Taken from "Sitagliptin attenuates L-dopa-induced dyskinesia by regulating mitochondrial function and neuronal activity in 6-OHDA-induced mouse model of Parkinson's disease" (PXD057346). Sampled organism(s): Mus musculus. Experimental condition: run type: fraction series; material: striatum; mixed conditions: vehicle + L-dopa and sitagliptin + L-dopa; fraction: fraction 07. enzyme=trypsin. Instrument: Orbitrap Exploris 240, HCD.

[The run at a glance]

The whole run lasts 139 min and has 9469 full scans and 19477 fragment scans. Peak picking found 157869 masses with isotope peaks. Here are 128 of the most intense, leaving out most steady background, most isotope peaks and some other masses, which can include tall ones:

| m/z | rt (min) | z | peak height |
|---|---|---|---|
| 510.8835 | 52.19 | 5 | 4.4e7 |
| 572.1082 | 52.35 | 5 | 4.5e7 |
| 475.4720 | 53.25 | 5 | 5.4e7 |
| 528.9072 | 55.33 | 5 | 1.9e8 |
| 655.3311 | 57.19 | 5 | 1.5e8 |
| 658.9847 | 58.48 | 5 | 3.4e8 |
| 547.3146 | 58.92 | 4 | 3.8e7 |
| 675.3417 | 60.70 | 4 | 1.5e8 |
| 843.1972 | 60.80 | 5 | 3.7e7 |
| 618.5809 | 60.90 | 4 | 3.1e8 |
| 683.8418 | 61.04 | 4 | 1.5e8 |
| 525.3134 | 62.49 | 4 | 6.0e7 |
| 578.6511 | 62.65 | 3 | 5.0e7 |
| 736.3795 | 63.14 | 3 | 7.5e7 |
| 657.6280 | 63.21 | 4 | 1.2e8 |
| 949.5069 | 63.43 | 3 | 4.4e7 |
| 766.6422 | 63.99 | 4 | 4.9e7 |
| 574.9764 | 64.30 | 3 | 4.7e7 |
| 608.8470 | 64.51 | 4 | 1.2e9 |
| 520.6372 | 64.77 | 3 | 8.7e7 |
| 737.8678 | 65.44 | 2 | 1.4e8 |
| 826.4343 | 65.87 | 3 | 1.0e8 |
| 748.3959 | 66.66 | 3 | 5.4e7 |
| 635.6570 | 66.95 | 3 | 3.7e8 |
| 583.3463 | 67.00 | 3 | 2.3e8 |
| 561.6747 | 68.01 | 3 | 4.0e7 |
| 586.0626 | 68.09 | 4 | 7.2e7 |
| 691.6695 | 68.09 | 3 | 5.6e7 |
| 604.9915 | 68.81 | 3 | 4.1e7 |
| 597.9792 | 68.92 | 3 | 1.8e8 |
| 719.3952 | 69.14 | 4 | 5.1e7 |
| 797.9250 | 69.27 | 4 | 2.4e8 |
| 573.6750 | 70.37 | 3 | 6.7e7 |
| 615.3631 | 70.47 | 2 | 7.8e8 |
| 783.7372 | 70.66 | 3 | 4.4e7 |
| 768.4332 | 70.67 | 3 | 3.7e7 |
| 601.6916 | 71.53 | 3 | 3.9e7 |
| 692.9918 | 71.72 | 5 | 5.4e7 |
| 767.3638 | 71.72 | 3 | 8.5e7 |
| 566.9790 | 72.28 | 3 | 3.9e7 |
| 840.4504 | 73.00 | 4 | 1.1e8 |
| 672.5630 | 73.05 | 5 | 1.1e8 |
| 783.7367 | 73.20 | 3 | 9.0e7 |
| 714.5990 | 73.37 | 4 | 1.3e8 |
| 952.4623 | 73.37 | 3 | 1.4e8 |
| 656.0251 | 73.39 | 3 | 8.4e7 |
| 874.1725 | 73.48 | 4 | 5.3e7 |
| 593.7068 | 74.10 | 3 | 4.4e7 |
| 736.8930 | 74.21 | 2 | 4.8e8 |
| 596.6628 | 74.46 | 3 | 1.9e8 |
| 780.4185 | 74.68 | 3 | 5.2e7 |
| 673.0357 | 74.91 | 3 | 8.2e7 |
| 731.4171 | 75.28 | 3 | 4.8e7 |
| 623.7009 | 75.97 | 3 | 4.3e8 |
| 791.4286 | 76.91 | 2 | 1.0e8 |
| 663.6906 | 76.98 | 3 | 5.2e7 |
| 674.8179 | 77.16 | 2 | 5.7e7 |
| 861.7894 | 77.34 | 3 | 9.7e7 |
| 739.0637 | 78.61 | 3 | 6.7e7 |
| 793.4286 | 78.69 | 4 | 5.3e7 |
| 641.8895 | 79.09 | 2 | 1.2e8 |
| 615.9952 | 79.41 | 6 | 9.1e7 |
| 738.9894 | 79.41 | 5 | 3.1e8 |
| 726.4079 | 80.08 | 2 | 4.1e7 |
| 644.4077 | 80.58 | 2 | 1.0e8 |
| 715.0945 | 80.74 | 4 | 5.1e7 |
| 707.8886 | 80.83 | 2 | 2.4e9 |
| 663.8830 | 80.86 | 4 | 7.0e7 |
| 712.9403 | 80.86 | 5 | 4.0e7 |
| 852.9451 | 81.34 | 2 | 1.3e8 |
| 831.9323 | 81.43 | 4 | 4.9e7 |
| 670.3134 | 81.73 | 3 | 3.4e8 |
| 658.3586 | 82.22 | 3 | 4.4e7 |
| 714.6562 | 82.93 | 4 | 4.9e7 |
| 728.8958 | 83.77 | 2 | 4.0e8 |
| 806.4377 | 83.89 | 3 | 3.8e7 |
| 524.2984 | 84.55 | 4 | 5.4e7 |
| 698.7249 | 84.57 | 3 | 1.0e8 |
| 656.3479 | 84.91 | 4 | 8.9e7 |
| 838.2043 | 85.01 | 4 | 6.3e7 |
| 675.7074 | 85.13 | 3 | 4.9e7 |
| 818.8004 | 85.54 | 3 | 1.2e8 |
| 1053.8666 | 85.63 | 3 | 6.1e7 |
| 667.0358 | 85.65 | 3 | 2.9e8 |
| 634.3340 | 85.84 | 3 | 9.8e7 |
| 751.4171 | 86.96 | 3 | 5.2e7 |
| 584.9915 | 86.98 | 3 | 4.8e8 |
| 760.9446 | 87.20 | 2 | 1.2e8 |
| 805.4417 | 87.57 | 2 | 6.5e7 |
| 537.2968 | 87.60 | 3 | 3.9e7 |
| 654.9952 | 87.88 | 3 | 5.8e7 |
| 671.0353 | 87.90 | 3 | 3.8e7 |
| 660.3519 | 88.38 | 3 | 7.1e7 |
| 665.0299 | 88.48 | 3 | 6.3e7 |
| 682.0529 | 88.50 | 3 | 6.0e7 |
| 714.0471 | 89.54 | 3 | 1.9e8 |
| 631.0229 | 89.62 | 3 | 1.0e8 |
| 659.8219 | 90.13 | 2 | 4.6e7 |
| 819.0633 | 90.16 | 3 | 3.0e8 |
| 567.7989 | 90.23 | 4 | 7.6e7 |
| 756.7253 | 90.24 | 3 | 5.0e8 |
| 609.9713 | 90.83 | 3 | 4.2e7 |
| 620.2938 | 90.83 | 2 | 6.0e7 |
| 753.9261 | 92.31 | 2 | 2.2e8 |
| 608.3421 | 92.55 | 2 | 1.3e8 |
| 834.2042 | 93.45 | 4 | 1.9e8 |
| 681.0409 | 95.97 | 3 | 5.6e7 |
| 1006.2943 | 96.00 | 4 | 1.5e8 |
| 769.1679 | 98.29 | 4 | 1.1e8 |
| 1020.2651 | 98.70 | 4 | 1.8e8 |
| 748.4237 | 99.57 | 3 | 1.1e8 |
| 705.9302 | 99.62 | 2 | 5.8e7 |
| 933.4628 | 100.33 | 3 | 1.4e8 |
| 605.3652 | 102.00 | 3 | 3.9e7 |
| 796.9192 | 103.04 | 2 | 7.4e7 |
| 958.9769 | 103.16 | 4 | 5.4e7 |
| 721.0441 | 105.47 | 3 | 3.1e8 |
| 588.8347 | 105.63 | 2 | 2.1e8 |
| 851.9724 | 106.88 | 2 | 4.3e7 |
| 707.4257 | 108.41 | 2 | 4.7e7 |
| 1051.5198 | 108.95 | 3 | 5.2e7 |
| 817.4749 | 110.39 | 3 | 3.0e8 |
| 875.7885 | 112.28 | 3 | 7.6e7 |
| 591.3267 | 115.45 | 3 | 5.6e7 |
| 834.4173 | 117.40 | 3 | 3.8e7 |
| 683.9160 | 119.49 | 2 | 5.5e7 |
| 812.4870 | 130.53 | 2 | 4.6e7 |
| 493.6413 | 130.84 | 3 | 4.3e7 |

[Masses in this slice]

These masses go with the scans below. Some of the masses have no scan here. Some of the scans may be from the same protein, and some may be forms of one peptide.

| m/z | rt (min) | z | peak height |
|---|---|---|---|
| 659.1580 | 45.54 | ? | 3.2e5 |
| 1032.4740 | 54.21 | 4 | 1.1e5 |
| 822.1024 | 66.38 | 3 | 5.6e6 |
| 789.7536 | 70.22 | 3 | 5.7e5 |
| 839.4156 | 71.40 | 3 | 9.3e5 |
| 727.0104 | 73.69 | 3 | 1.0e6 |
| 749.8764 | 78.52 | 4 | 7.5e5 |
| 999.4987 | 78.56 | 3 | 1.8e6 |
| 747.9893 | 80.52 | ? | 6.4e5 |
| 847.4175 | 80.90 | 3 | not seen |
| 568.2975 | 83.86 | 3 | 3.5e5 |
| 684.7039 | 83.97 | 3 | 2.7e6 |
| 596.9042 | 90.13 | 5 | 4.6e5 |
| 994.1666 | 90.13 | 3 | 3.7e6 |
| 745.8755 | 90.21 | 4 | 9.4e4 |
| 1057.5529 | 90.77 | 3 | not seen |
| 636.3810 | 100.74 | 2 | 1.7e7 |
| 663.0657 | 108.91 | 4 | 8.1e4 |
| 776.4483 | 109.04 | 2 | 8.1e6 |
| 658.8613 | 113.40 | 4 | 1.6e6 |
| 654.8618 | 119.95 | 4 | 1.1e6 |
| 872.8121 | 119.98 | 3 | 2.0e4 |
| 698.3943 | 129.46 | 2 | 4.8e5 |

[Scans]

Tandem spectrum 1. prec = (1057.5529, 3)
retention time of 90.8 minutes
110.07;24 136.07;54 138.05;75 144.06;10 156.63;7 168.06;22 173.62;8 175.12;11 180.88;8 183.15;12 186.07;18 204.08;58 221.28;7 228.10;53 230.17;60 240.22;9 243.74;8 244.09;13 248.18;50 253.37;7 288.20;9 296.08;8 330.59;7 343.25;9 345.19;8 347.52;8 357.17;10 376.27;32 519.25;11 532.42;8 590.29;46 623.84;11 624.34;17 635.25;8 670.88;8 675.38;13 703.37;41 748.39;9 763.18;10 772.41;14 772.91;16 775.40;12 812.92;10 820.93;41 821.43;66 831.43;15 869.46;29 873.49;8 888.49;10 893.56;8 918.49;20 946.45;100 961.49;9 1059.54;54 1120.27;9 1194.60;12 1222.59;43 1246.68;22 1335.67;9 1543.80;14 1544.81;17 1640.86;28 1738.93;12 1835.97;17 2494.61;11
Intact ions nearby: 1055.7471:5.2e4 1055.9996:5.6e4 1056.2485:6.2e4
Best hit: [TMT6plex]-DSSALQDLYIPPPPAEPYIPRDEK[TMT6plex] with an M+1 precursor
Probability correct: 99%
Labelled peaks: 136.07 is Imm-Y | 230.17 is cleaved tag | 244.09 is int. QD | 345.19 is b1 | 357.17 is int. LQD | 376.27 is y1 | 519.25 is b3 | 590.29 is b4 | 623.84 is y8²⁺ | 624.34 is y8²⁺+i | 675.38 is a5 | 703.37 is b5 | 772.41 is y11²⁺ | 772.91 is y11²⁺+i | 820.93 is y12²⁺ | 821.43 is y12²⁺+i | 831.43 is b6 | 869.46 is y13²⁺ | 873.49 is y5 | 946.45 is b7 | 1059.54 is b8 | 1194.60 is a9 | 1222.59 is b9 | 1246.68 is y8 | 1335.67 is b10 | 1543.80 is y11 | 1544.81 is y11+i | 1640.86 is y12

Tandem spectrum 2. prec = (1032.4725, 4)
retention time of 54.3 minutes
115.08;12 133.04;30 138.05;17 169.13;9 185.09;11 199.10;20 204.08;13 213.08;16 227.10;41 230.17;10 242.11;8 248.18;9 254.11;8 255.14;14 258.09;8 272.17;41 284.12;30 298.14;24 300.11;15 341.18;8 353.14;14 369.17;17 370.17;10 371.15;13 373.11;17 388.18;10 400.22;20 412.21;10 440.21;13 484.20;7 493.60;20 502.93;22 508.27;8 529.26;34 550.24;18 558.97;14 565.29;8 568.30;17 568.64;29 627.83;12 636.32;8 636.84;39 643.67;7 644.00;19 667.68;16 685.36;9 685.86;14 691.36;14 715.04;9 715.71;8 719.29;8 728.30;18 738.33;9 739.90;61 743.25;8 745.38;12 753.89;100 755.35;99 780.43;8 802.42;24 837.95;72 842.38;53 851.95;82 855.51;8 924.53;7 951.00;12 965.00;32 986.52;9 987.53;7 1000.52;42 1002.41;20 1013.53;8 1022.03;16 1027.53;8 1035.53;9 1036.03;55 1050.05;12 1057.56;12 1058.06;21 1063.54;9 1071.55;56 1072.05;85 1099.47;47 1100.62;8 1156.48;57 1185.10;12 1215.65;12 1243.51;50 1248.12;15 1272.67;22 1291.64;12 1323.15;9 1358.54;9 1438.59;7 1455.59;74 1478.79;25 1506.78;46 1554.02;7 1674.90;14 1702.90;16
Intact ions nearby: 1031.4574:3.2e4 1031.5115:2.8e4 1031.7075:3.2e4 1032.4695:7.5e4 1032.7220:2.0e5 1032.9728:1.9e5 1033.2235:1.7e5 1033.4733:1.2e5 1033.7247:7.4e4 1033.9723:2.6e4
Best hit: [TMT6plex]-GRAELVC[Carbamidomethyl]LSGPHPVPEAAAPEGSC[Carbamidomethyl]PDSGPC[Carbamidomethyl]SPEEQPR
Probability correct: 99%
Labelled peaks: 133.04 is Imm-C(cam) | 185.09 is int. SP | 199.10 is int. PE-CO | 213.08 is int. PD | 227.10 is int. PE | 230.17 is cleaved tag | 242.11 is int. SGP | 255.14 is y2-NH3 | 258.09 is int. C[Carbamidomethyl]P | 272.17 is y2 | 284.12 is int. PEG | 298.14 is int. PEA | 300.11 is int. PDS | 369.17 is int. PEAA | 371.15 is int. PEGS | 373.11 is int. C[Carbamidomethyl]PD | 400.22 is y3 | 440.21 is int. PEAAA | 484.20 is int. PEEQ | 502.93 is b12³⁺ | 508.27 is b7²⁺ | 529.26 is y4 | 550.24 is y9²⁺ | 565.29 is int. PVPEAA | 568.30 is b14³⁺ | 568.64 is b14³⁺+i | 627.83 is b10-H2O²⁺ | 636.84 is b10²⁺ | 643.67 is b16³⁺ | 685.36 is b11²⁺ | 685.86 is b11²⁺+i | 719.29 is y13-H2O²⁺ | 728.30 is y13²⁺ | 738.33 is y6-NH3 | 745.38 is b12-NH3²⁺ | 753.89 is b12²⁺ | 755.35 is y6 | 802.42 is b13²⁺ | 842.38 is y7 | 851.95 is b14²⁺ | 855.51 is b6 | 965.00 is b16²⁺ | 1000.52 is b17²⁺ | 1002.41 is y8 | 1036.03 is b18²⁺ | 1071.55 is b19²⁺ | 1072.05 is b19²⁺+i | 1099.47 is y9 | 1156.48 is y10 | 1215.65 is b9 | 1243.51 is y11 | 1272.67 is b10 | 1358.54 is y12 | 1455.59 is y13 | 1478.79 is a12 | 1506.78 is b12 | 1674.90 is a14 | 1702.90 is b14

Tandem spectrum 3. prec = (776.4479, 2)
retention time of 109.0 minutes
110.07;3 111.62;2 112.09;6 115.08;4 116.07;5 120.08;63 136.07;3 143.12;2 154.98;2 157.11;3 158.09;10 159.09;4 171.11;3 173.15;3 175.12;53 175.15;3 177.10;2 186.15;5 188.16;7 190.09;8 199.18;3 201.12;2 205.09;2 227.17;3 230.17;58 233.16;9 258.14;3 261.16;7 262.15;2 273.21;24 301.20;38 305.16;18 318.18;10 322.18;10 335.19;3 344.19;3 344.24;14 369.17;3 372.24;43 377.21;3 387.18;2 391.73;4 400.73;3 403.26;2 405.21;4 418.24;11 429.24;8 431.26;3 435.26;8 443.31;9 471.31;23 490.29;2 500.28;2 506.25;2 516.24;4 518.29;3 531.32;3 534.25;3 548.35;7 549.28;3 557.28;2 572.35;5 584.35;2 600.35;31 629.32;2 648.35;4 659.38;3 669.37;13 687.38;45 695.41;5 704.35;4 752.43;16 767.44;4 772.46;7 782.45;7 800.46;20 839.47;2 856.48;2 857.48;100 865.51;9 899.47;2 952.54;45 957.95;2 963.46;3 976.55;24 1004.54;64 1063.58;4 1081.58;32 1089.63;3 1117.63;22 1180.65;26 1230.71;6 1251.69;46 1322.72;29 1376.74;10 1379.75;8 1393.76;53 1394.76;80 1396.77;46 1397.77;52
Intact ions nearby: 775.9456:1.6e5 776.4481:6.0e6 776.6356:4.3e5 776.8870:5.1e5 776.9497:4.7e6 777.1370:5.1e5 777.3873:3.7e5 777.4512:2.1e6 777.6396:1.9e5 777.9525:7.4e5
Best hit: [TMT6plex]-AAVESLGFILFR
Probability correct: 99%
Labelled peaks: 112.09 is Imm-R-NH3 | 120.08 is Imm-F | 143.12 is int. AV-CO | 157.11 is y1-H2O | 158.09 is y1-NH3 | 171.11 is int. AV | 175.12 is y1 | 177.10 is int. GF-CO | 199.18 is int. IL-CO | 201.12 is int. SL | 205.09 is int. GF | 227.17 is int. IL | 230.17 is cleaved tag | 233.16 is int. FI-CO | 258.14 is int. SLG | 261.16 is int. FI | 273.21 is a1 | 301.20 is b1 | 305.16 is y2-NH3 | 318.18 is int. LGF | 322.18 is y2 | 344.24 is a2 | 372.24 is b2 | 387.18 is int. AVES | 405.21 is int. SLGF | 418.24 is y3-NH3 | 431.26 is int. LGFI | 435.26 is y3 | 443.31 is a3 | 471.31 is b3 | 531.32 is y4-NH3 | 548.35 is y4 | 572.35 is a4 | 600.35 is b4 | 659.38 is a5 | 669.37 is b5-H2O | 687.38 is b5 | 695.41 is y5 | 752.43 is y6 | 767.44 is prec-H2O²⁺ | 772.46 is a6 | 782.45 is b6-H2O | 800.46 is b6 | 839.47 is b7-H2O | 857.48 is b7 | 865.51 is y7 | 952.54 is y8 | 976.55 is a8 | 1004.54 is b8 | 1063.58 is y9-H2O | 1081.58 is y9 | 1089.63 is a9 | 1117.63 is b9 | 1180.65 is y10 | 1230.71 is b10 | 1251.69 is y11

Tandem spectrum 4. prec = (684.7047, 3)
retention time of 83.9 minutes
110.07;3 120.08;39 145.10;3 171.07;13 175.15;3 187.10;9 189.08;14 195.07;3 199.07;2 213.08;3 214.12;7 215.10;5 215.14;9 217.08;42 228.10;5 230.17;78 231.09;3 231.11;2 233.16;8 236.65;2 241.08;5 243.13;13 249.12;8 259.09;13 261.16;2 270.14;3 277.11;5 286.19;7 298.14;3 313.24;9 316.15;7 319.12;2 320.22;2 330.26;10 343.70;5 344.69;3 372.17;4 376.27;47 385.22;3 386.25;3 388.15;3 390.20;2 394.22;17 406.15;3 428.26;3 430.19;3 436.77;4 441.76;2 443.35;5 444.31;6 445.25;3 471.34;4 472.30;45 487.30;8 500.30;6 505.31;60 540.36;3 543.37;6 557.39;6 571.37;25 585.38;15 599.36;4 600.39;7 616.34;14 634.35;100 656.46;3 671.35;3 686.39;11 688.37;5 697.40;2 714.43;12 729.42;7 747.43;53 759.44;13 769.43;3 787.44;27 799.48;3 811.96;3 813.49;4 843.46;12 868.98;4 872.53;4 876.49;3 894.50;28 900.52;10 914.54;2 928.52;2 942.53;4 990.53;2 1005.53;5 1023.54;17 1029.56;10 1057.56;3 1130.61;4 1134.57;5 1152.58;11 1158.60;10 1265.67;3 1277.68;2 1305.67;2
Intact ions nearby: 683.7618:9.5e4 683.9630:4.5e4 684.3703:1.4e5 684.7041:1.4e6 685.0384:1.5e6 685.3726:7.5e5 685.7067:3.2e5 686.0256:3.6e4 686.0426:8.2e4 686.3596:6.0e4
Best hit: TDVNK[TMT6plex]IEEFLEEK[TMT6plex]
Probability correct: 99%
Labelled peaks: 120.08 is Imm-F | 187.10 is int. DV-CO | 189.08 is a2 | 199.07 is b2-H2O | 214.12 is int. VN | 215.10 is int. DV | 215.14 is int. IE-CO | 217.08 is b2 | 230.17 is cleaved tag | 231.09 is int. EE-CO | 233.16 is int. FL-CO | 241.08 is int. EE-H2O | 243.13 is int. IE | 249.12 is int. EF-CO | 259.09 is int. EE | 261.16 is int. FL | 277.11 is int. EF | 298.14 is b3-H2O | 316.15 is b3 | 372.17 is int. IEE | 376.27 is y1 | 385.22 is b5-H2O²⁺ | 388.15 is int. EEF-H2O | 390.20 is int. EFL | 394.22 is b5²⁺ | 406.15 is int. EEF | 430.19 is b4 | 441.76 is b6-H2O²⁺ | 443.35 is int. K[TMT6plex]I-CO | 444.31 is int. NK[TMT6plex]-CO | 471.34 is int. K[TMT6plex]I | 472.30 is int. NK[TMT6plex] | 487.30 is y2-H2O | 505.31 is y2 | 571.37 is int. VNK[TMT6plex] | 585.38 is int. NK[TMT6plex]I | 600.39 is int. K[TMT6plex]IE | 616.34 is y3-H2O | 634.35 is y3 | 686.39 is int. DVNK[TMT6plex] | 714.43 is int. NK[TMT6plex]IE | 729.42 is y4-H2O | 747.43 is y4 | 759.44 is a5 | 769.43 is b5-H2O | 787.44 is b5 | 811.96 is y9²⁺ | 868.98 is y10²⁺ | 872.53 is a6 | 876.49 is y5-H2O | 894.50 is y5 | 900.52 is b6 | 1005.53 is y6-H2O | 1023.54 is y6 | 1029.56 is b7 | 1130.61 is a8 | 1134.57 is y7-H2O | 1152.58 is y7 | 1158.60 is b8 | 1265.67 is y8 | 1277.68 is a9 | 1305.67 is b9

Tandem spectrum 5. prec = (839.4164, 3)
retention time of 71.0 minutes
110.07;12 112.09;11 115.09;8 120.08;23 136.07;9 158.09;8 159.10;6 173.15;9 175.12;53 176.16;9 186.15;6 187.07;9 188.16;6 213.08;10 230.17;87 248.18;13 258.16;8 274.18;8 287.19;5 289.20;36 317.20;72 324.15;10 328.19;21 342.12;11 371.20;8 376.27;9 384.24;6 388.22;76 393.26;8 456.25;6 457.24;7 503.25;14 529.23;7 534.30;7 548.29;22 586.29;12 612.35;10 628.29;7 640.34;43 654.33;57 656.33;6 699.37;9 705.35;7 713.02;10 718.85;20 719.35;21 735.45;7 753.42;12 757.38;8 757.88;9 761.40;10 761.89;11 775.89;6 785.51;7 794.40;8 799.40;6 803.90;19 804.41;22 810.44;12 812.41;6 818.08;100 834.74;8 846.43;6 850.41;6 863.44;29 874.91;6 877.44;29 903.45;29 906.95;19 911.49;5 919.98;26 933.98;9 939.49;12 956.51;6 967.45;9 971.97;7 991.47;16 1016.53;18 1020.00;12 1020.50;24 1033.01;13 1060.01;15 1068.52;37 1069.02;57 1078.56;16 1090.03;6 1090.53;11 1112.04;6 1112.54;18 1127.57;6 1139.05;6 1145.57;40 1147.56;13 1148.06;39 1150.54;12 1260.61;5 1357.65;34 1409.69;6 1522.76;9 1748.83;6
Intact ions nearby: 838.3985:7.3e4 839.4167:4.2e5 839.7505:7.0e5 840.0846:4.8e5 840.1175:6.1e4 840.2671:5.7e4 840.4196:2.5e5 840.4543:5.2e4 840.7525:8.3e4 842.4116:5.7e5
Best hit: [TMT6plex]-SPPELGERPDEIGFIM[Oxidation]DNVR
Probability correct: 99%
Labelled peaks: 112.09 is Imm-R-NH3 | 120.08 is Imm-F | 158.09 is y1-NH3 | 175.12 is y1 | 230.17 is cleaved tag | 274.18 is y2 | 289.20 is a1 | 317.20 is b1 | 324.15 is int. PPE | 342.12 is int. PDE | 371.20 is y3-NH3 | 388.22 is y3 | 456.25 is int. LGER | 503.25 is y4 | 548.29 is b8²⁺ | 586.29 is y5-CH4SO | 612.35 is a4 | 640.34 is b4 | 654.33 is b10²⁺ | 699.37 is y6-CH4SO | 718.85 is b11²⁺ | 719.35 is b11²⁺+i | 753.42 is b5 | 803.90 is b13²⁺ | 804.41 is b13²⁺+i | 810.44 is b6 | 818.08 is prec-CH4SO³⁺ | 846.43 is y7-CH4SO | 877.44 is b14²⁺ | 903.45 is y8-CH4SO | 911.49 is a7 | 933.98 is b15²⁺ | 939.49 is b7 | 967.45 is y8 | 1016.53 is y9-CH4SO | 1078.56 is b8-NH3 | 1145.57 is y10-CH4SO | 1260.61 is y11-CH4SO | 1357.65 is y12-CH4SO

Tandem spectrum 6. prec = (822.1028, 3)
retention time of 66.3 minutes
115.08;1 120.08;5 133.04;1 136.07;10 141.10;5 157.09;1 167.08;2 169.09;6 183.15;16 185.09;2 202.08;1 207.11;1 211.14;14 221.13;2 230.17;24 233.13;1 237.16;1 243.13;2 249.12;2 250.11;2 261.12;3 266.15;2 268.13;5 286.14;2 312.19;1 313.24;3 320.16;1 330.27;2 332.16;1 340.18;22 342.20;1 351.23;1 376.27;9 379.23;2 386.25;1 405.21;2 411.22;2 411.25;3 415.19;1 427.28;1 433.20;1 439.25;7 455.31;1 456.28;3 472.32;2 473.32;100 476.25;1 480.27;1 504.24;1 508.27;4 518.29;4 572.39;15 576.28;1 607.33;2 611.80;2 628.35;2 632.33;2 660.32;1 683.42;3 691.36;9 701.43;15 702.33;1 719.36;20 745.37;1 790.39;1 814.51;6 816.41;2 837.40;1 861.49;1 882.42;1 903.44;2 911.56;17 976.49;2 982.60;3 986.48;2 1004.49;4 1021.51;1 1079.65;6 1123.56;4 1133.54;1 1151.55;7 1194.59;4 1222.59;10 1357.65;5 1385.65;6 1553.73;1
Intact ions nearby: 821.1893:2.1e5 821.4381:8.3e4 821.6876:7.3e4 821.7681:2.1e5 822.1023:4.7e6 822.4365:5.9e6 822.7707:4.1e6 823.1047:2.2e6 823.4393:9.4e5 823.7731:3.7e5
Best hit: SNC[Carbamidomethyl]K[TMT6plex]PSTFAYPAPLEVPK[TMT6plex]
Probability correct: 99%
Labelled peaks: 120.08 is Imm-F | 133.04 is Imm-C(cam) | 136.07 is Imm-Y | 141.10 is int. PA-CO | 157.09 is int. PS-CO | 167.08 is int. PS-H2O | 169.09 is int. PA | 183.15 is int. PL-CO | 185.09 is int. PS | 202.08 is b2 | 211.14 is int. PL | 221.13 is int. TF-CO | 230.17 is cleaved tag | 233.13 is int. YP-CO | 237.16 is y2²⁺ | 243.13 is int. LE | 249.12 is int. TF | 261.12 is int. YP | 266.15 is int. PAP | 268.13 is int. PST-H2O | 286.14 is int. PST | 320.16 is int. TFA | 332.16 is int. AYP | 340.18 is int. PLE | 342.20 is int. LEV | 376.27 is y1 | 379.23 is int. PAPL | 411.22 is int. APLE | 433.20 is int. PSTF | 439.25 is int. PLEV | 455.31 is y2-H2O | 456.28 is y6²⁺ | 473.32 is y2 | 504.24 is int. PSTFA | 508.27 is int. PAPLE | 518.29 is int. C[Carbamidomethyl]K[TMT6plex] | 572.39 is y3 | 576.28 is b8²⁺ | 607.33 is int. PAPLEV | 611.80 is b9²⁺ | 632.33 is int. NC[Carbamidomethyl]K[TMT6plex] | 683.42 is y4-H2O | 691.36 is a4 | 701.43 is y4 | 702.33 is b4-NH3 | 719.36 is b4 | 814.51 is y5 | 816.41 is b5 | 903.44 is b6 | 911.56 is y6 | 976.49 is a7 | 982.60 is y7 | 986.48 is b7-H2O | 1004.49 is b7 | 1079.65 is y8 | 1123.56 is a8 | 1133.54 is b8-H2O | 1151.55 is b8 | 1194.59 is a9 | 1222.59 is b9 | 1357.65 is a10 | 1385.65 is b10 | 1553.73 is b12

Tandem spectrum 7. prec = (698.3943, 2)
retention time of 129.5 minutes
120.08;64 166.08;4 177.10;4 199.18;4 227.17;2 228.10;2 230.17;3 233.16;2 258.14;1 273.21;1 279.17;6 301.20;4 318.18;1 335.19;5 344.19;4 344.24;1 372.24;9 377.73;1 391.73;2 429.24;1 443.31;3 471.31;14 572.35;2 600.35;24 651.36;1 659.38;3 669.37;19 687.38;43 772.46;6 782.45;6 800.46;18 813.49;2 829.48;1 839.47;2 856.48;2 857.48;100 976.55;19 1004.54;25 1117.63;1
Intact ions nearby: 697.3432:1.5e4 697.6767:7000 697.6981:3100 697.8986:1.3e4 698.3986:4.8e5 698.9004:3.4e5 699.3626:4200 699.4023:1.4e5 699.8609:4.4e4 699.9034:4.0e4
Against scan 3, this peptide measures about 156.11 Da lighter. The peaks in common include that scan's b2, b3, b4, b5, b6, b7, b8 and b9. Shifted by that mass: scan 3's y3 to 279.17 (y2 here).
Best hit: [TMT6plex]-AAVESLGFILF
Probability correct: 90%
Labelled peaks: 120.08 is Imm-F | 166.08 is y1 | 199.18 is int. IL-CO | 227.17 is int. IL | 230.17 is cleaved tag | 258.14 is int. SLG | 273.21 is a1 | 279.17 is y2 | 301.20 is b1 | 318.18 is int. LGF | 344.24 is a2 | 372.24 is b2 | 443.31 is a3 | 471.31 is b3 | 572.35 is a4 | 600.35 is b4 | 659.38 is a5 | 669.37 is b5-H2O | 687.38 is b5 | 772.46 is a6 | 782.45 is b6-H2O | 800.46 is b6 | 829.48 is a7 | 839.47 is b7-H2O | 857.48 is b7 | 976.55 is a8 | 1004.54 is b8 | 1117.63 is b9

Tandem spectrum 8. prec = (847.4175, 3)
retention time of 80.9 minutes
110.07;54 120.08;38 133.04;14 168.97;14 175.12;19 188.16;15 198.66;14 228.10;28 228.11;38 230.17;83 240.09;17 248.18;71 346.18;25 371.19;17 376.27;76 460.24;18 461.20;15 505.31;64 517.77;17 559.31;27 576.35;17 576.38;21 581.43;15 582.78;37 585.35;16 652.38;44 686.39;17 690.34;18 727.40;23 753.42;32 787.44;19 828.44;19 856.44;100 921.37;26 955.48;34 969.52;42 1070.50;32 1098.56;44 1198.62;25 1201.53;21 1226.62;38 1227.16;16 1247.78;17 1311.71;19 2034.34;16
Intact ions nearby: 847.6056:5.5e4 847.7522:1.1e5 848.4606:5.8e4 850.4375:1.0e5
Best hit: TTTRVPAELEQIMDSDTFEK[TMT6plex]
Probability correct: 99%
Labelled peaks: 120.08 is Imm-F | 230.17 is cleaved tag | 371.19 is int. LEQ | 376.27 is y1 | 460.24 is b4 | 505.31 is y2 | 559.31 is b5 | 652.38 is y3 | 727.40 is b7 | 753.42 is y4 | 828.44 is a8 | 856.44 is b8 | 955.48 is y6 | 969.52 is b9 | 1070.50 is y7 | 1098.56 is b10 | 1198.62 is a11 | 1201.53 is y8 | 1226.62 is b11

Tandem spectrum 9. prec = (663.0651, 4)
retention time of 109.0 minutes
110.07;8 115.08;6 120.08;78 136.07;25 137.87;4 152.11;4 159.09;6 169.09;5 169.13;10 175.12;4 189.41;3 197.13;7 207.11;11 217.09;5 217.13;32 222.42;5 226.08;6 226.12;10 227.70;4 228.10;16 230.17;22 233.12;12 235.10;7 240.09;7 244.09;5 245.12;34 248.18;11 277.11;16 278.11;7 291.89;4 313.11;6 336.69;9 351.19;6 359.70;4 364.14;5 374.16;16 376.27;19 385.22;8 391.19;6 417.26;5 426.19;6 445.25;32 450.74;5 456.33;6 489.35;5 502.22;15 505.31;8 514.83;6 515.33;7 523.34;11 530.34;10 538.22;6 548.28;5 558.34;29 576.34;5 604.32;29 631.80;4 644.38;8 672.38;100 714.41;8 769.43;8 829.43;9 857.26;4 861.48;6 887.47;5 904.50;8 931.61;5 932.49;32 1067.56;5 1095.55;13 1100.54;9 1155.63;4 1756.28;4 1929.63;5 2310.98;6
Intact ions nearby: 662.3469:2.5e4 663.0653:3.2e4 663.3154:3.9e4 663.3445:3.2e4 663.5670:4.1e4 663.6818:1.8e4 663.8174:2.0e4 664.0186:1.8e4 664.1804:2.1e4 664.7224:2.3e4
Best hit: [TMT6plex]-GTGQVPEYGMVPSSLSM[Oxidation]C[Carbamidomethyl]M[Oxidation]K[TMT6plex]
Probability correct: 30%
Next best: [TMT6plex]-GTGQVPEYGM[Oxidation]VPSSLSM[Oxidation]C[Carbamidomethyl]MK[TMT6plex] (confidence 15%); [TMT6plex]-GTGQVPEYGM[Oxidation]VPSSLSMC[Carbamidomethyl]M[Oxidation]K[TMT6plex] (confidence 10%)
These differ only in where the modification sits.
Labelled peaks (top candidate): 136.07 is Imm-Y | 376.27 is y1 | 417.26 is a3 | 445.25 is b3 | 672.38 is b5 | 769.43 is b6 | 1100.54 is b9-H2O

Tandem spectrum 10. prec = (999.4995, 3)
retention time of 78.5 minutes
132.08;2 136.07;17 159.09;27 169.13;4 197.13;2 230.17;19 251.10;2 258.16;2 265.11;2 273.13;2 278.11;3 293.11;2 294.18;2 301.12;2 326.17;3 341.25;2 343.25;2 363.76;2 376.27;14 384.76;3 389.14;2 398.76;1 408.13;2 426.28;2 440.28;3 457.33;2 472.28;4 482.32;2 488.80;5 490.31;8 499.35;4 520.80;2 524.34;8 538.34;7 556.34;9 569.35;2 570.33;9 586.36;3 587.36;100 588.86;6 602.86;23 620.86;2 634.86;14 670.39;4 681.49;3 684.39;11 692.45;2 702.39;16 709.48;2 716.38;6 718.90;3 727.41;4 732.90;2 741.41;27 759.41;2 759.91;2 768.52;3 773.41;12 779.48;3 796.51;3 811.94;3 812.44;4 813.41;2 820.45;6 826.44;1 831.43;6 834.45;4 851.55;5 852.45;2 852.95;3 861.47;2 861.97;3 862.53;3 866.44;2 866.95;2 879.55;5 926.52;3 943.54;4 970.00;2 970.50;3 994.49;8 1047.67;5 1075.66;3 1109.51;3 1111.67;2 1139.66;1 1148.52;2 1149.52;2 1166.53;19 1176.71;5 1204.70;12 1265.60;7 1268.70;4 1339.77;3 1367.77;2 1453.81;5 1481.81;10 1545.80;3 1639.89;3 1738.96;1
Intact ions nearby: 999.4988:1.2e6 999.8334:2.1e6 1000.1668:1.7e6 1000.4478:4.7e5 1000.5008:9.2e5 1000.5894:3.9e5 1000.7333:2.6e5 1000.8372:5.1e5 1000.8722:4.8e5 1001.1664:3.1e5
Best hit: [TMT6plex]-LRPISM[Oxidation]PVEYNWVGDYEDPNK[TMT6plex]
Probability correct: 99%
Labelled peaks: 136.07 is Imm-Y | 159.09 is Imm-W | 169.13 is int. PV-CO | 197.13 is int. PV | 230.17 is cleaved tag | 265.11 is int. EY-CO | 273.13 is int. NW-CO | 278.11 is int. YN | 293.11 is int. EY | 294.18 is y3²⁺ | 301.12 is int. NW | 326.17 is int. PVE | 343.25 is b1 | 376.27 is y1 | 398.76 is b5²⁺ | 408.13 is int. DYE | 472.28 is b6²⁺ | 482.32 is b2-NH3 | 490.31 is y2 | 499.35 is b2 | 520.80 is b7²⁺ | 569.35 is y3-H2O | 570.33 is b8²⁺ | 587.36 is y3 | 634.86 is b9²⁺ | 681.49 is a4 | 692.45 is b4-NH3 | 702.39 is y4 | 709.48 is b4 | 716.38 is b10²⁺ | 768.52 is a5 | 773.41 is b11²⁺ | 779.48 is b5-NH3 | 796.51 is b5 | 813.41 is y5-H2O | 831.43 is y5 | 866.44 is b12²⁺ | 866.95 is b12²⁺+i | 879.55 is b6-CH4SO | 926.52 is b6-NH3 | 943.54 is b6 | 994.49 is y6 | 1075.66 is b8-CH4SO | 1109.51 is y7 | 1111.67 is a8 | 1139.66 is b8 | 1148.52 is y8-H2O | 1149.52 is y8-H2O+i | 1166.53 is y8 | 1204.70 is b9-CH4SO | 1265.60 is y9 | 1268.70 is b9 | 1367.77 is b10-CH4SO | 1481.81 is b11-CH4SO | 1545.80 is b11

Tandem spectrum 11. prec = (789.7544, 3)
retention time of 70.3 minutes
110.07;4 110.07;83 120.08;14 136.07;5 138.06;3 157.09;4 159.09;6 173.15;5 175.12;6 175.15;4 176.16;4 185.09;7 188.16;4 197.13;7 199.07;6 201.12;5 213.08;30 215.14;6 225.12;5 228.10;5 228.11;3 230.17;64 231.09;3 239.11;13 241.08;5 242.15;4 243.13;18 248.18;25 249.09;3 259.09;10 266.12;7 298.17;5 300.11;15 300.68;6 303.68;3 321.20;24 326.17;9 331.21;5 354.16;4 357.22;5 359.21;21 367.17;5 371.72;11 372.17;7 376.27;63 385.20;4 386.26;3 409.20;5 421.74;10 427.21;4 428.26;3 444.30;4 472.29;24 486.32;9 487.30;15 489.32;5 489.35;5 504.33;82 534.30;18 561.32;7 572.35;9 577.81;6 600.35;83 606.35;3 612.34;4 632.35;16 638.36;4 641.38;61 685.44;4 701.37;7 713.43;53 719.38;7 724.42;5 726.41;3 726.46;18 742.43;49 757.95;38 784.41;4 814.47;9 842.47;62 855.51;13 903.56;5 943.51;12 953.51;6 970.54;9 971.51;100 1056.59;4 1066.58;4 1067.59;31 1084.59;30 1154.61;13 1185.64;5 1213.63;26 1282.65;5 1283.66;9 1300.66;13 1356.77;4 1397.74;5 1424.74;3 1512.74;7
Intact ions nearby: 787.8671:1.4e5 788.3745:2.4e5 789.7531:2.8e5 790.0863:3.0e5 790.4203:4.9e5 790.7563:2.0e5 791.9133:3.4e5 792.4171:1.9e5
Best hit: [TMT6plex]-ELQLEELESPDITHQK[TMT6plex]
Probability correct: 99%
Labelled peaks: 110.07 is Imm-H | 157.09 is int. SP-CO | 185.09 is int. SP | 197.13 is int. IT-H2O | 213.08 is int. PD | 215.14 is int. IT | 225.12 is int. LE-H2O | 230.17 is cleaved tag | 231.09 is int. EE-CO | 239.11 is int. TH | 241.08 is int. EE-H2O | 242.15 is int. LQ | 243.13 is int. LE | 259.09 is int. EE | 266.12 is int. HQ | 300.11 is int. SPD | 321.20 is y3²⁺ | 326.17 is int. PDI | 331.21 is a1 | 354.16 is int. LEE-H2O | 359.21 is b1 | 367.17 is int. THQ | 371.72 is y4²⁺ | 372.17 is int. LEE | 376.27 is y1 | 427.21 is int. LESP | 428.26 is y5²⁺ | 444.30 is a2 | 472.29 is b2 | 486.32 is y2-H2O | 487.30 is y2-NH3 | 504.33 is y2 | 534.30 is y7²⁺ | 572.35 is a3 | 577.81 is y8²⁺ | 600.35 is b3 | 641.38 is y3 | 685.44 is a4 | 713.43 is b4 | 724.42 is y4-H2O | 742.43 is y4 | 814.47 is a5 | 842.47 is b5 | 855.51 is y5 | 943.51 is a6 | 953.51 is b6-H2O | 970.54 is y6 | 971.51 is b6 | 1056.59 is a7 | 1066.58 is b7-H2O | 1067.59 is y7 | 1084.59 is b7 | 1154.61 is y8 | 1185.64 is a8 | 1213.63 is b8 | 1282.65 is b9-H2O | 1283.66 is y9 | 1300.66 is b9 | 1512.74 is b11

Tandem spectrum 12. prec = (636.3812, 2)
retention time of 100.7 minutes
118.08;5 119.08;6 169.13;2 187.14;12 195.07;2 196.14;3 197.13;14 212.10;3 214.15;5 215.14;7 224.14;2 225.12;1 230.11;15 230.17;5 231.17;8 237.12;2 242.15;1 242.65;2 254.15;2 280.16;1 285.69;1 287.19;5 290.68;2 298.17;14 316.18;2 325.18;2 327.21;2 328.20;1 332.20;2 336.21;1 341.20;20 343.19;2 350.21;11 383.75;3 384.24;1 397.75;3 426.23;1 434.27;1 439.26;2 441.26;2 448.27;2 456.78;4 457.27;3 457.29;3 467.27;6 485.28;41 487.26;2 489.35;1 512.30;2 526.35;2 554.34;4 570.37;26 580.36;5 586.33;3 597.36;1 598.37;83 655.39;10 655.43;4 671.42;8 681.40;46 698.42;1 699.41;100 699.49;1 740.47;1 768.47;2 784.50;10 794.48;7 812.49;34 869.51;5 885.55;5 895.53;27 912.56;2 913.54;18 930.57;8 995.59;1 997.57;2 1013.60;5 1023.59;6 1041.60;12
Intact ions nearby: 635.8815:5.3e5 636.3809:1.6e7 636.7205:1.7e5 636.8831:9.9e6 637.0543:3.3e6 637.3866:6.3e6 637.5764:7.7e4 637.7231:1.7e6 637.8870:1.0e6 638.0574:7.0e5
Best hit: [TMT6plex]-GPTITLTQIV
Probability correct: 99%
Labelled peaks: 118.08 is y1 | 187.14 is int. TI-CO | 197.13 is int. TI-H2O | 212.10 is int. TQ-H2O | 214.15 is int. QI-CO | 215.14 is int. TI | 230.11 is int. TQ | 230.17 is cleaved tag | 231.17 is y2 | 242.15 is int. QI | 287.19 is b1 | 298.17 is int. TIT-H2O | 316.18 is int. TIT | 325.18 is int. LTQ-H2O | 343.19 is int. LTQ | 384.24 is b2 | 457.29 is a3 | 467.27 is b3-H2O | 485.28 is b3 | 570.37 is a4 | 580.36 is b4-H2O | 598.37 is b4 | 671.42 is a5 | 681.40 is b5-H2O | 699.41 is b5 | 784.50 is a6 | 794.48 is b6-H2O | 812.49 is b6 | 885.55 is a7 | 895.53 is b7-H2O | 913.54 is b7 | 1013.60 is a8 | 1023.59 is b8-H2O | 1041.60 is b8

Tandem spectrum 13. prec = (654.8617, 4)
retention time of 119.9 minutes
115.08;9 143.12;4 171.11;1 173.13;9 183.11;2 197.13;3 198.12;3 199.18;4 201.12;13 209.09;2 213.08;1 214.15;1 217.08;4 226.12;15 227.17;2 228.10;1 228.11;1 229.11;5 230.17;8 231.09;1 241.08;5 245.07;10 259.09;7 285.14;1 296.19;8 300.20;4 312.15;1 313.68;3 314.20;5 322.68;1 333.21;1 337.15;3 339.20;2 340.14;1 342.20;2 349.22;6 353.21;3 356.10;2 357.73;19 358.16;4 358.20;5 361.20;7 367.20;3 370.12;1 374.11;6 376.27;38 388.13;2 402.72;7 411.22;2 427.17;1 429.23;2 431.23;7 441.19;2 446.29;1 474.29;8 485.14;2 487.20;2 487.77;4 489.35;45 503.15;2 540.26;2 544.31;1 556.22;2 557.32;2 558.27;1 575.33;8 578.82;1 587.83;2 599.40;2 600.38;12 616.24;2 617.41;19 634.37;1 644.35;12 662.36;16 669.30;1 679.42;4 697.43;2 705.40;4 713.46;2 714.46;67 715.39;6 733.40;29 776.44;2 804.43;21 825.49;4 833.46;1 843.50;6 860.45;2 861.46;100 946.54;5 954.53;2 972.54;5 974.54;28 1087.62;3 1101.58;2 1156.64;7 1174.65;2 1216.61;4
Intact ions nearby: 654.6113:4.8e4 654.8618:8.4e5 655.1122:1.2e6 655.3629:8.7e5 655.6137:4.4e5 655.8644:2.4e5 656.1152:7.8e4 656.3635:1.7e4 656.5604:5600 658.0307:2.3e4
Best hit: [TMT6plex]-MITSAAGIISLLDEEEPQLK[TMT6plex]
Probability correct: 99%
Labelled peaks: 143.12 is int. GI-CO | 171.11 is int. GI | 173.13 is int. IS-CO | 183.11 is int. IS-H2O | 198.12 is int. PQ-CO | 199.18 is int. II-CO | 201.12 is int. IS | 217.08 is int. DE-CO | 226.12 is int. PQ | 227.17 is int. II | 229.11 is int. LD | 230.17 is cleaved tag | 231.09 is int. EE-CO | 241.08 is int. EE-H2O | 245.07 is int. DE | 259.09 is int. EE | 296.19 is int. IIS-H2O | 314.20 is int. IIS | 333.21 is a1 | 339.20 is int. PQL | 340.14 is int. LDE-H2O | 342.20 is int. LLD | 349.22 is y4-NH3²⁺ | 356.10 is int. DEE-H2O | 357.73 is y4²⁺ | 358.16 is int. LDE | 361.20 is b1 | 370.12 is int. EEE-H2O | 374.11 is int. DEE | 376.27 is y1 | 388.13 is int. EEE | 429.23 is int. SLLD | 446.29 is a2 | 474.29 is b2 | 487.20 is int. LDEE | 489.35 is y2 | 503.15 is int. DEEE | 557.32 is b3-H2O | 575.33 is b3 | 599.40 is y3-H2O | 600.38 is y3-NH3 | 617.41 is y3 | 634.37 is a4 | 644.35 is b4-H2O | 662.36 is b4 | 697.43 is y4-NH3 | 705.40 is a5 | 714.46 is y4 | 715.39 is b5-H2O | 733.40 is b5 | 776.44 is a6 | 804.43 is b6 | 825.49 is y5-H2O | 833.46 is a7 | 843.50 is y5 | 861.46 is b7 | 946.54 is a8 | 954.53 is y6-H2O | 972.54 is y6 | 974.54 is b8 | 1087.62 is b9 | 1101.58 is y7 | 1156.64 is b10-H2O | 1174.65 is b10 | 1216.61 is y8

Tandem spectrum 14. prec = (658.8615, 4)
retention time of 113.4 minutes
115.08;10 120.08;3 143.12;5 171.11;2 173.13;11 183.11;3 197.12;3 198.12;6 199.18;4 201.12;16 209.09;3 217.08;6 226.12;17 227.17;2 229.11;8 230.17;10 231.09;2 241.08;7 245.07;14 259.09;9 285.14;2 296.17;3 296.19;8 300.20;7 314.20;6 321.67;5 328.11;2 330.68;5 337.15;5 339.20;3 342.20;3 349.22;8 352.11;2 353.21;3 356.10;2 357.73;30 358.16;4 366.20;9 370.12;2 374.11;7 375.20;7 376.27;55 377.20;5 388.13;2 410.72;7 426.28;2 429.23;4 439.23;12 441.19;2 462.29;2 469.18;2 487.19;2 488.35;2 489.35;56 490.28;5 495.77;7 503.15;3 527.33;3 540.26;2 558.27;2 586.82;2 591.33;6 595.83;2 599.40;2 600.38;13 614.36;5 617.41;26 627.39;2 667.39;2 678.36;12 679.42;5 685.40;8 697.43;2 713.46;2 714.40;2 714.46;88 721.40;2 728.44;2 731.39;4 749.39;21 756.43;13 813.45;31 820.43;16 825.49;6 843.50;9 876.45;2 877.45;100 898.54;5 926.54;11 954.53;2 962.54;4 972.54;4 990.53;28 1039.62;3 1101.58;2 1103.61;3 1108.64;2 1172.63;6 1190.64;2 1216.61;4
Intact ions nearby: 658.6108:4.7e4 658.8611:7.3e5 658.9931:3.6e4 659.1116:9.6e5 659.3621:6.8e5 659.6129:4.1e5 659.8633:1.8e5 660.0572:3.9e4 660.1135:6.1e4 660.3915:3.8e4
Against scan 13, the neutral mass is about 16.00 Da heavier. Recurring here: that scan's y2, y3, y4, y4²⁺, y5, y6, y7 and y8. Moved by the same mass: that scan's b1 to 377.20, b2 to 490.28, b3 to 591.33, b4 to 678.36, b5 to 749.39.
Best hit: [TMT6plex]-M[Oxidation]ITSAAGIISLLDEEEPQLK[TMT6plex]
Probability correct: 99%
Labelled peaks: 143.12 is int. GI-CO | 171.11 is int. GI | 173.13 is int. IS-CO | 183.11 is int. IS-H2O | 198.12 is int. PQ-CO | 199.18 is int. II-CO | 201.12 is int. IS | 217.08 is int. DE-CO | 226.12 is int. PQ | 227.17 is int. II | 229.11 is int. LD | 230.17 is cleaved tag | 231.09 is int. EE-CO | 241.08 is int. EE-H2O | 245.07 is int. DE | 259.09 is int. EE | 296.19 is int. IIS-H2O | 314.20 is int. IIS | 339.20 is int. PQL | 342.20 is int. LLD | 349.22 is y4-NH3²⁺ | 356.10 is int. DEE-H2O | 357.73 is y4²⁺ | 358.16 is int. LDE | 370.12 is int. EEE-H2O | 374.11 is int. DEE | 376.27 is y1 | 377.20 is b1 | 388.13 is int. EEE | 426.28 is b2-CH4SO | 429.23 is int. SLLD | 462.29 is a2 | 487.19 is int. LDEE | 489.35 is y2 | 490.28 is b2 | 503.15 is int. DEEE | 527.33 is b3-CH4SO | 591.33 is b3 | 599.40 is y3-H2O | 600.38 is y3-NH3 | 614.36 is b4-CH4SO | 617.41 is y3 | 678.36 is b4 | 685.40 is b5-CH4SO | 697.43 is y4-NH3 | 714.46 is y4 | 721.40 is a5 | 731.39 is b5-H2O | 749.39 is b5 | 756.43 is b6-CH4SO | 813.45 is b7-CH4SO | 820.43 is b6 | 825.49 is y5-H2O | 843.50 is y5 | 877.45 is b7 | 926.54 is b8-CH4SO | 954.53 is y6-H2O | 962.54 is a8 | 972.54 is y6 | 990.53 is b8 | 1039.62 is b9-CH4SO | 1101.58 is y7 | 1103.61 is b9 | 1172.63 is b10-H2O | 1190.64 is b10 | 1216.61 is y8

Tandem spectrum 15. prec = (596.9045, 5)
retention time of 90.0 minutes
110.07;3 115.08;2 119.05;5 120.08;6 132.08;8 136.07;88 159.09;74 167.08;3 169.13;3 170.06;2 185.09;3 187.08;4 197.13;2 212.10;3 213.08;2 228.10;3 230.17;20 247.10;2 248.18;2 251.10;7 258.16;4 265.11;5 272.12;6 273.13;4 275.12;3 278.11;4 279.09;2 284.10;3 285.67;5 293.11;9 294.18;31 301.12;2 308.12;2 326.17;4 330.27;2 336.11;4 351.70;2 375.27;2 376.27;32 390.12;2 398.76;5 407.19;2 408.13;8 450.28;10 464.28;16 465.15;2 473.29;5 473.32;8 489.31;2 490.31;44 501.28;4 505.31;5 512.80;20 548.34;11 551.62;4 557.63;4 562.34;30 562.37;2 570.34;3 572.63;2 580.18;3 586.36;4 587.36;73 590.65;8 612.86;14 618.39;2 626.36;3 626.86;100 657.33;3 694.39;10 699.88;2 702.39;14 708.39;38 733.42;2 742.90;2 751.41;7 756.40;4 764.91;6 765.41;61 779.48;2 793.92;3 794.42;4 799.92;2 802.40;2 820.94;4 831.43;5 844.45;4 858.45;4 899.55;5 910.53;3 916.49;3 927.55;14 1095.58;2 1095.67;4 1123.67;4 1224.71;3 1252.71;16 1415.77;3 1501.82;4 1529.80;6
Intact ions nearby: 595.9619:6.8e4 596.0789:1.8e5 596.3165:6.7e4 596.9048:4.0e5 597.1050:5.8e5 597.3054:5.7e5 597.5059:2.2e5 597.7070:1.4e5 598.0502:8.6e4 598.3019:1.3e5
Against scan 10, the neutral mass is about 15.99 Da lighter. The peaks in common include scan 10's b5²⁺, y1, y2, y3, y3²⁺, y4 and y5. Moved by the same mass, divided by the ion's charge: scan 10's b6 to 927.55, b6²⁺ to 464.28, b7²⁺ to 512.80, b8 to 1123.67, b8²⁺ to 562.34.
Best hit: [TMT6plex]-LRPISMPVEYNWVGDYEDPNK[TMT6plex]
Probability correct: 99%
Labelled peaks: 136.07 is Imm-Y | 159.09 is Imm-W | 169.13 is int. PV-CO | 185.09 is int. DP-CO | 197.13 is int. PV | 212.10 is int. PN | 213.08 is int. DP | 230.17 is cleaved tag | 251.10 is int. DY-CO | 265.11 is int. EY-CO | 272.12 is int. VGD | 273.13 is int. NW-CO | 278.11 is int. YN | 279.09 is int. DY | 285.67 is y3-NH3²⁺ | 293.11 is int. EY | 294.18 is y3²⁺ | 301.12 is int. NW | 326.17 is int. PVE | 336.11 is int. GDY | 351.70 is y4²⁺ | 376.27 is y1 | 390.12 is int. DYE-H2O | 398.76 is b5²⁺ | 408.13 is int. DYE | 464.28 is b6²⁺ | 465.15 is int. GDYE | 473.29 is y2-NH3 | 490.31 is y2 | 512.80 is b7²⁺ | 562.34 is b8²⁺ | 570.34 is y3-NH3 | 587.36 is y3 | 626.86 is b9²⁺ | 702.39 is y4 | 708.39 is b10²⁺ | 756.40 is b11-H2O²⁺ | 765.41 is b11²⁺ | 779.48 is b5-NH3 | 831.43 is y5 | 858.45 is b12²⁺ | 899.55 is a6 | 910.53 is b6-NH3 | 927.55 is b6 | 1095.67 is a8 | 1123.67 is b8 | 1224.71 is a9 | 1252.71 is b9 | 1415.77 is b10 | 1501.82 is a11 | 1529.80 is b11

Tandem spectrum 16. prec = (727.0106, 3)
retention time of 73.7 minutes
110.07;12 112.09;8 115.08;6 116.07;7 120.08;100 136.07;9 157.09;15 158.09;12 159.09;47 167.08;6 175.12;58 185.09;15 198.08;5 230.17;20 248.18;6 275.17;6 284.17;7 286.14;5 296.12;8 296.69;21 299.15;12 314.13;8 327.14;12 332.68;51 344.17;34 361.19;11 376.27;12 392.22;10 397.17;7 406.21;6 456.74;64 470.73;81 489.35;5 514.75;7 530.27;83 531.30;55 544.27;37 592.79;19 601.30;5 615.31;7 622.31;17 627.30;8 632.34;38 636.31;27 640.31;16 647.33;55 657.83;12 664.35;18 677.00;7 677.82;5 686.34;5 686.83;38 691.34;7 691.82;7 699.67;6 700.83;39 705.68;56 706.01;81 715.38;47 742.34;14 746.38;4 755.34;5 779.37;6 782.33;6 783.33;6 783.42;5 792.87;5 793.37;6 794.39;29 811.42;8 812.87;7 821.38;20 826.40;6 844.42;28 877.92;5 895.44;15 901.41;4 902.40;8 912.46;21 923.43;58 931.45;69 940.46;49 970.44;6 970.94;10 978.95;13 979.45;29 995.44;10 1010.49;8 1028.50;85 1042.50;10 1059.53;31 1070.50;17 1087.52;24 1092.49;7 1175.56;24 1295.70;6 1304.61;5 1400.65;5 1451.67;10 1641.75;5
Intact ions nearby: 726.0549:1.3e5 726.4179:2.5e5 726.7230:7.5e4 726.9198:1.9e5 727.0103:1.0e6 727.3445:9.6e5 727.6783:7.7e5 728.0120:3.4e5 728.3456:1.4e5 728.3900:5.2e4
Best hit: [TMT6plex]-YRDFEFPSEM[Oxidation]TGIWR
Probability correct: 99%
Labelled peaks: 112.09 is Imm-R-NH3 | 120.08 is Imm-F | 136.07 is Imm-Y | 157.09 is int. PS-CO | 158.09 is y1-NH3 | 159.09 is Imm-W | 167.08 is int. PS-H2O | 175.12 is y1 | 185.09 is int. PS | 230.17 is cleaved tag | 275.17 is b2²⁺ | 296.12 is int. PSE-H2O | 314.13 is int. PSE | 332.68 is b3²⁺ | 344.17 is y2-NH3 | 361.19 is y2 | 406.21 is b4²⁺ | 470.73 is b5²⁺ | 531.30 is y4 | 544.27 is b6²⁺ | 592.79 is b7²⁺ | 615.31 is y5-NH3 | 627.30 is b8-H2O²⁺ | 632.34 is y5 | 636.31 is b8²⁺ | 647.33 is b3-NH3 | 664.35 is b3 | 691.82 is b9-H2O²⁺ | 700.83 is b9²⁺ | 705.68 is prec-CH4SO³⁺ | 706.01 is prec-CH4SO³⁺+i | 715.38 is y6-CH4SO | 779.37 is y6 | 783.42 is a4 | 794.39 is b4-NH3 | 811.42 is b4 | 844.42 is y7-CH4SO | 901.41 is b13-NH3²⁺ | 912.46 is a5 | 923.43 is b5-NH3 | 931.45 is y8-CH4SO | 940.46 is b5 | 995.44 is y8 | 1028.50 is y9-CH4SO | 1059.53 is a6 | 1070.50 is b6-NH3 | 1087.52 is b6 | 1092.49 is y9 | 1175.56 is y10-CH4SO | 1304.61 is y11-CH4SO | 1400.65 is b9 | 1451.67 is y12-CH4SO | 1641.75 is b12-CH4SO

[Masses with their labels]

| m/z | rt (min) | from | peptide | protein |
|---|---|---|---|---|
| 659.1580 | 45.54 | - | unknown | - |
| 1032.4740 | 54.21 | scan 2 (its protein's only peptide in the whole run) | [TMT6plex]-GRAELVC[Carbamidomethyl]LSGPHPVPEAAAPEGSC[Carbamidomethyl]PDSGPC[Carbamidomethyl]SPEEQPR | Ovca2 (rests on one peptide) |
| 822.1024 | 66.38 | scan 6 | SNC[Carbamidomethyl]K[TMT6plex]PSTFAYPAPLEVPK[TMT6plex] | Psmd1 |
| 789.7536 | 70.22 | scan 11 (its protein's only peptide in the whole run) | [TMT6plex]-ELQLEELESPDITHQK[TMT6plex] | Trak1 (rests on one peptide) |
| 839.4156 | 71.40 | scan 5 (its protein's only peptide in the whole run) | [TMT6plex]-SPPELGERPDEIGFIM[Oxidation]DNVR | Plxna1 (rests on one peptide) |
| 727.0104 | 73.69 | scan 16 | [TMT6plex]-YRDFEFPSEM[Oxidation]TGIWR | Clic6 |
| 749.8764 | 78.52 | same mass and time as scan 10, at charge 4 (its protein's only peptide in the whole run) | [TMT6plex]-LRPISM[Oxidation]PVEYNWVGDYEDPNK[TMT6plex] | Cnksr2 (rests on one peptide) |
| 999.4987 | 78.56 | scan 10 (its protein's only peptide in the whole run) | [TMT6plex]-LRPISM[Oxidation]PVEYNWVGDYEDPNK[TMT6plex] | Cnksr2 (rests on one peptide) |
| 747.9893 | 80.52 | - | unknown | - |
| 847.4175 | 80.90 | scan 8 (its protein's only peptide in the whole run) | TTTRVPAELEQIMDSDTFEK[TMT6plex] | Zmpste24 (rests on one peptide) |
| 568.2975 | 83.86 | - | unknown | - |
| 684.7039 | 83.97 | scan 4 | TDVNK[TMT6plex]IEEFLEEK[TMT6plex] | Clic6 |
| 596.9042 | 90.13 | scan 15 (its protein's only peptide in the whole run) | [TMT6plex]-LRPISMPVEYNWVGDYEDPNK[TMT6plex] | Cnksr2 (rests on one peptide) |
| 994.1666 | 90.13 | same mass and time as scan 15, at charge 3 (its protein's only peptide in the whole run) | [TMT6plex]-LRPISMPVEYNWVGDYEDPNK[TMT6plex] | Cnksr2 (rests on one peptide) |
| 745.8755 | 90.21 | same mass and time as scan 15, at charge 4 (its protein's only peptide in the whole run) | [TMT6plex]-LRPISMPVEYNWVGDYEDPNK[TMT6plex] | Cnksr2 (rests on one peptide) |
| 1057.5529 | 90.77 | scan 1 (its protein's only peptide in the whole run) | [TMT6plex]-DSSALQDLYIPPPPAEPYIPRDEK[TMT6plex] with an M+1 precursor | Cnksr2 (rests on one peptide) |
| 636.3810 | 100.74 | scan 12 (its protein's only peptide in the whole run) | [TMT6plex]-GPTITLTQIV | Atp6ap1 (rests on one peptide) |
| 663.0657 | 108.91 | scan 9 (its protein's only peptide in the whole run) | [TMT6plex]-GTGQVPEYGMVPSSLSM[Oxidation]C[Carbamidomethyl]M[Oxidation]K[TMT6plex] (only a guess) | Magi2, if the peptide is right (rests on one peptide) |
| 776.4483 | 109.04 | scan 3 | [TMT6plex]-AAVESLGFILFR | Psmd1 |
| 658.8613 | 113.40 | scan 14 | [TMT6plex]-M[Oxidation]ITSAAGIISLLDEEEPQLK[TMT6plex] | Psmd1 |
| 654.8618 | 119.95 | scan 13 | [TMT6plex]-MITSAAGIISLLDEEEPQLK[TMT6plex] | Psmd1 |
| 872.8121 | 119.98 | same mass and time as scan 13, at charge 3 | [TMT6plex]-MITSAAGIISLLDEEEPQLK[TMT6plex] | Psmd1 |
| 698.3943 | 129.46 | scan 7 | [TMT6plex]-AAVESLGFILF | Psmd1 |

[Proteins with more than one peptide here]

- Scans 1, 10 and 15: 2 peptides of Connector enhancer of kinase suppressor of ras 2 (Cnksr2, Q80YA9). These scans cover residues 344-367 and 437-457 of its 1032 residues.
- Scans 3, 6, 7, 13 and 14: 4 peptides of 26S proteasome non-ATPase regulatory subunit 1 (Psmd1, Q3TXS7). These scans cover residues 1-20, 617-628 and 804-821 of its 953 residues.
- Scans 4 and 16: 2 peptides of Chloride intracellular channel protein 6 (Clic6, Q8BHB9). These scans cover residues 430-442 and 549-563 of its 596 residues.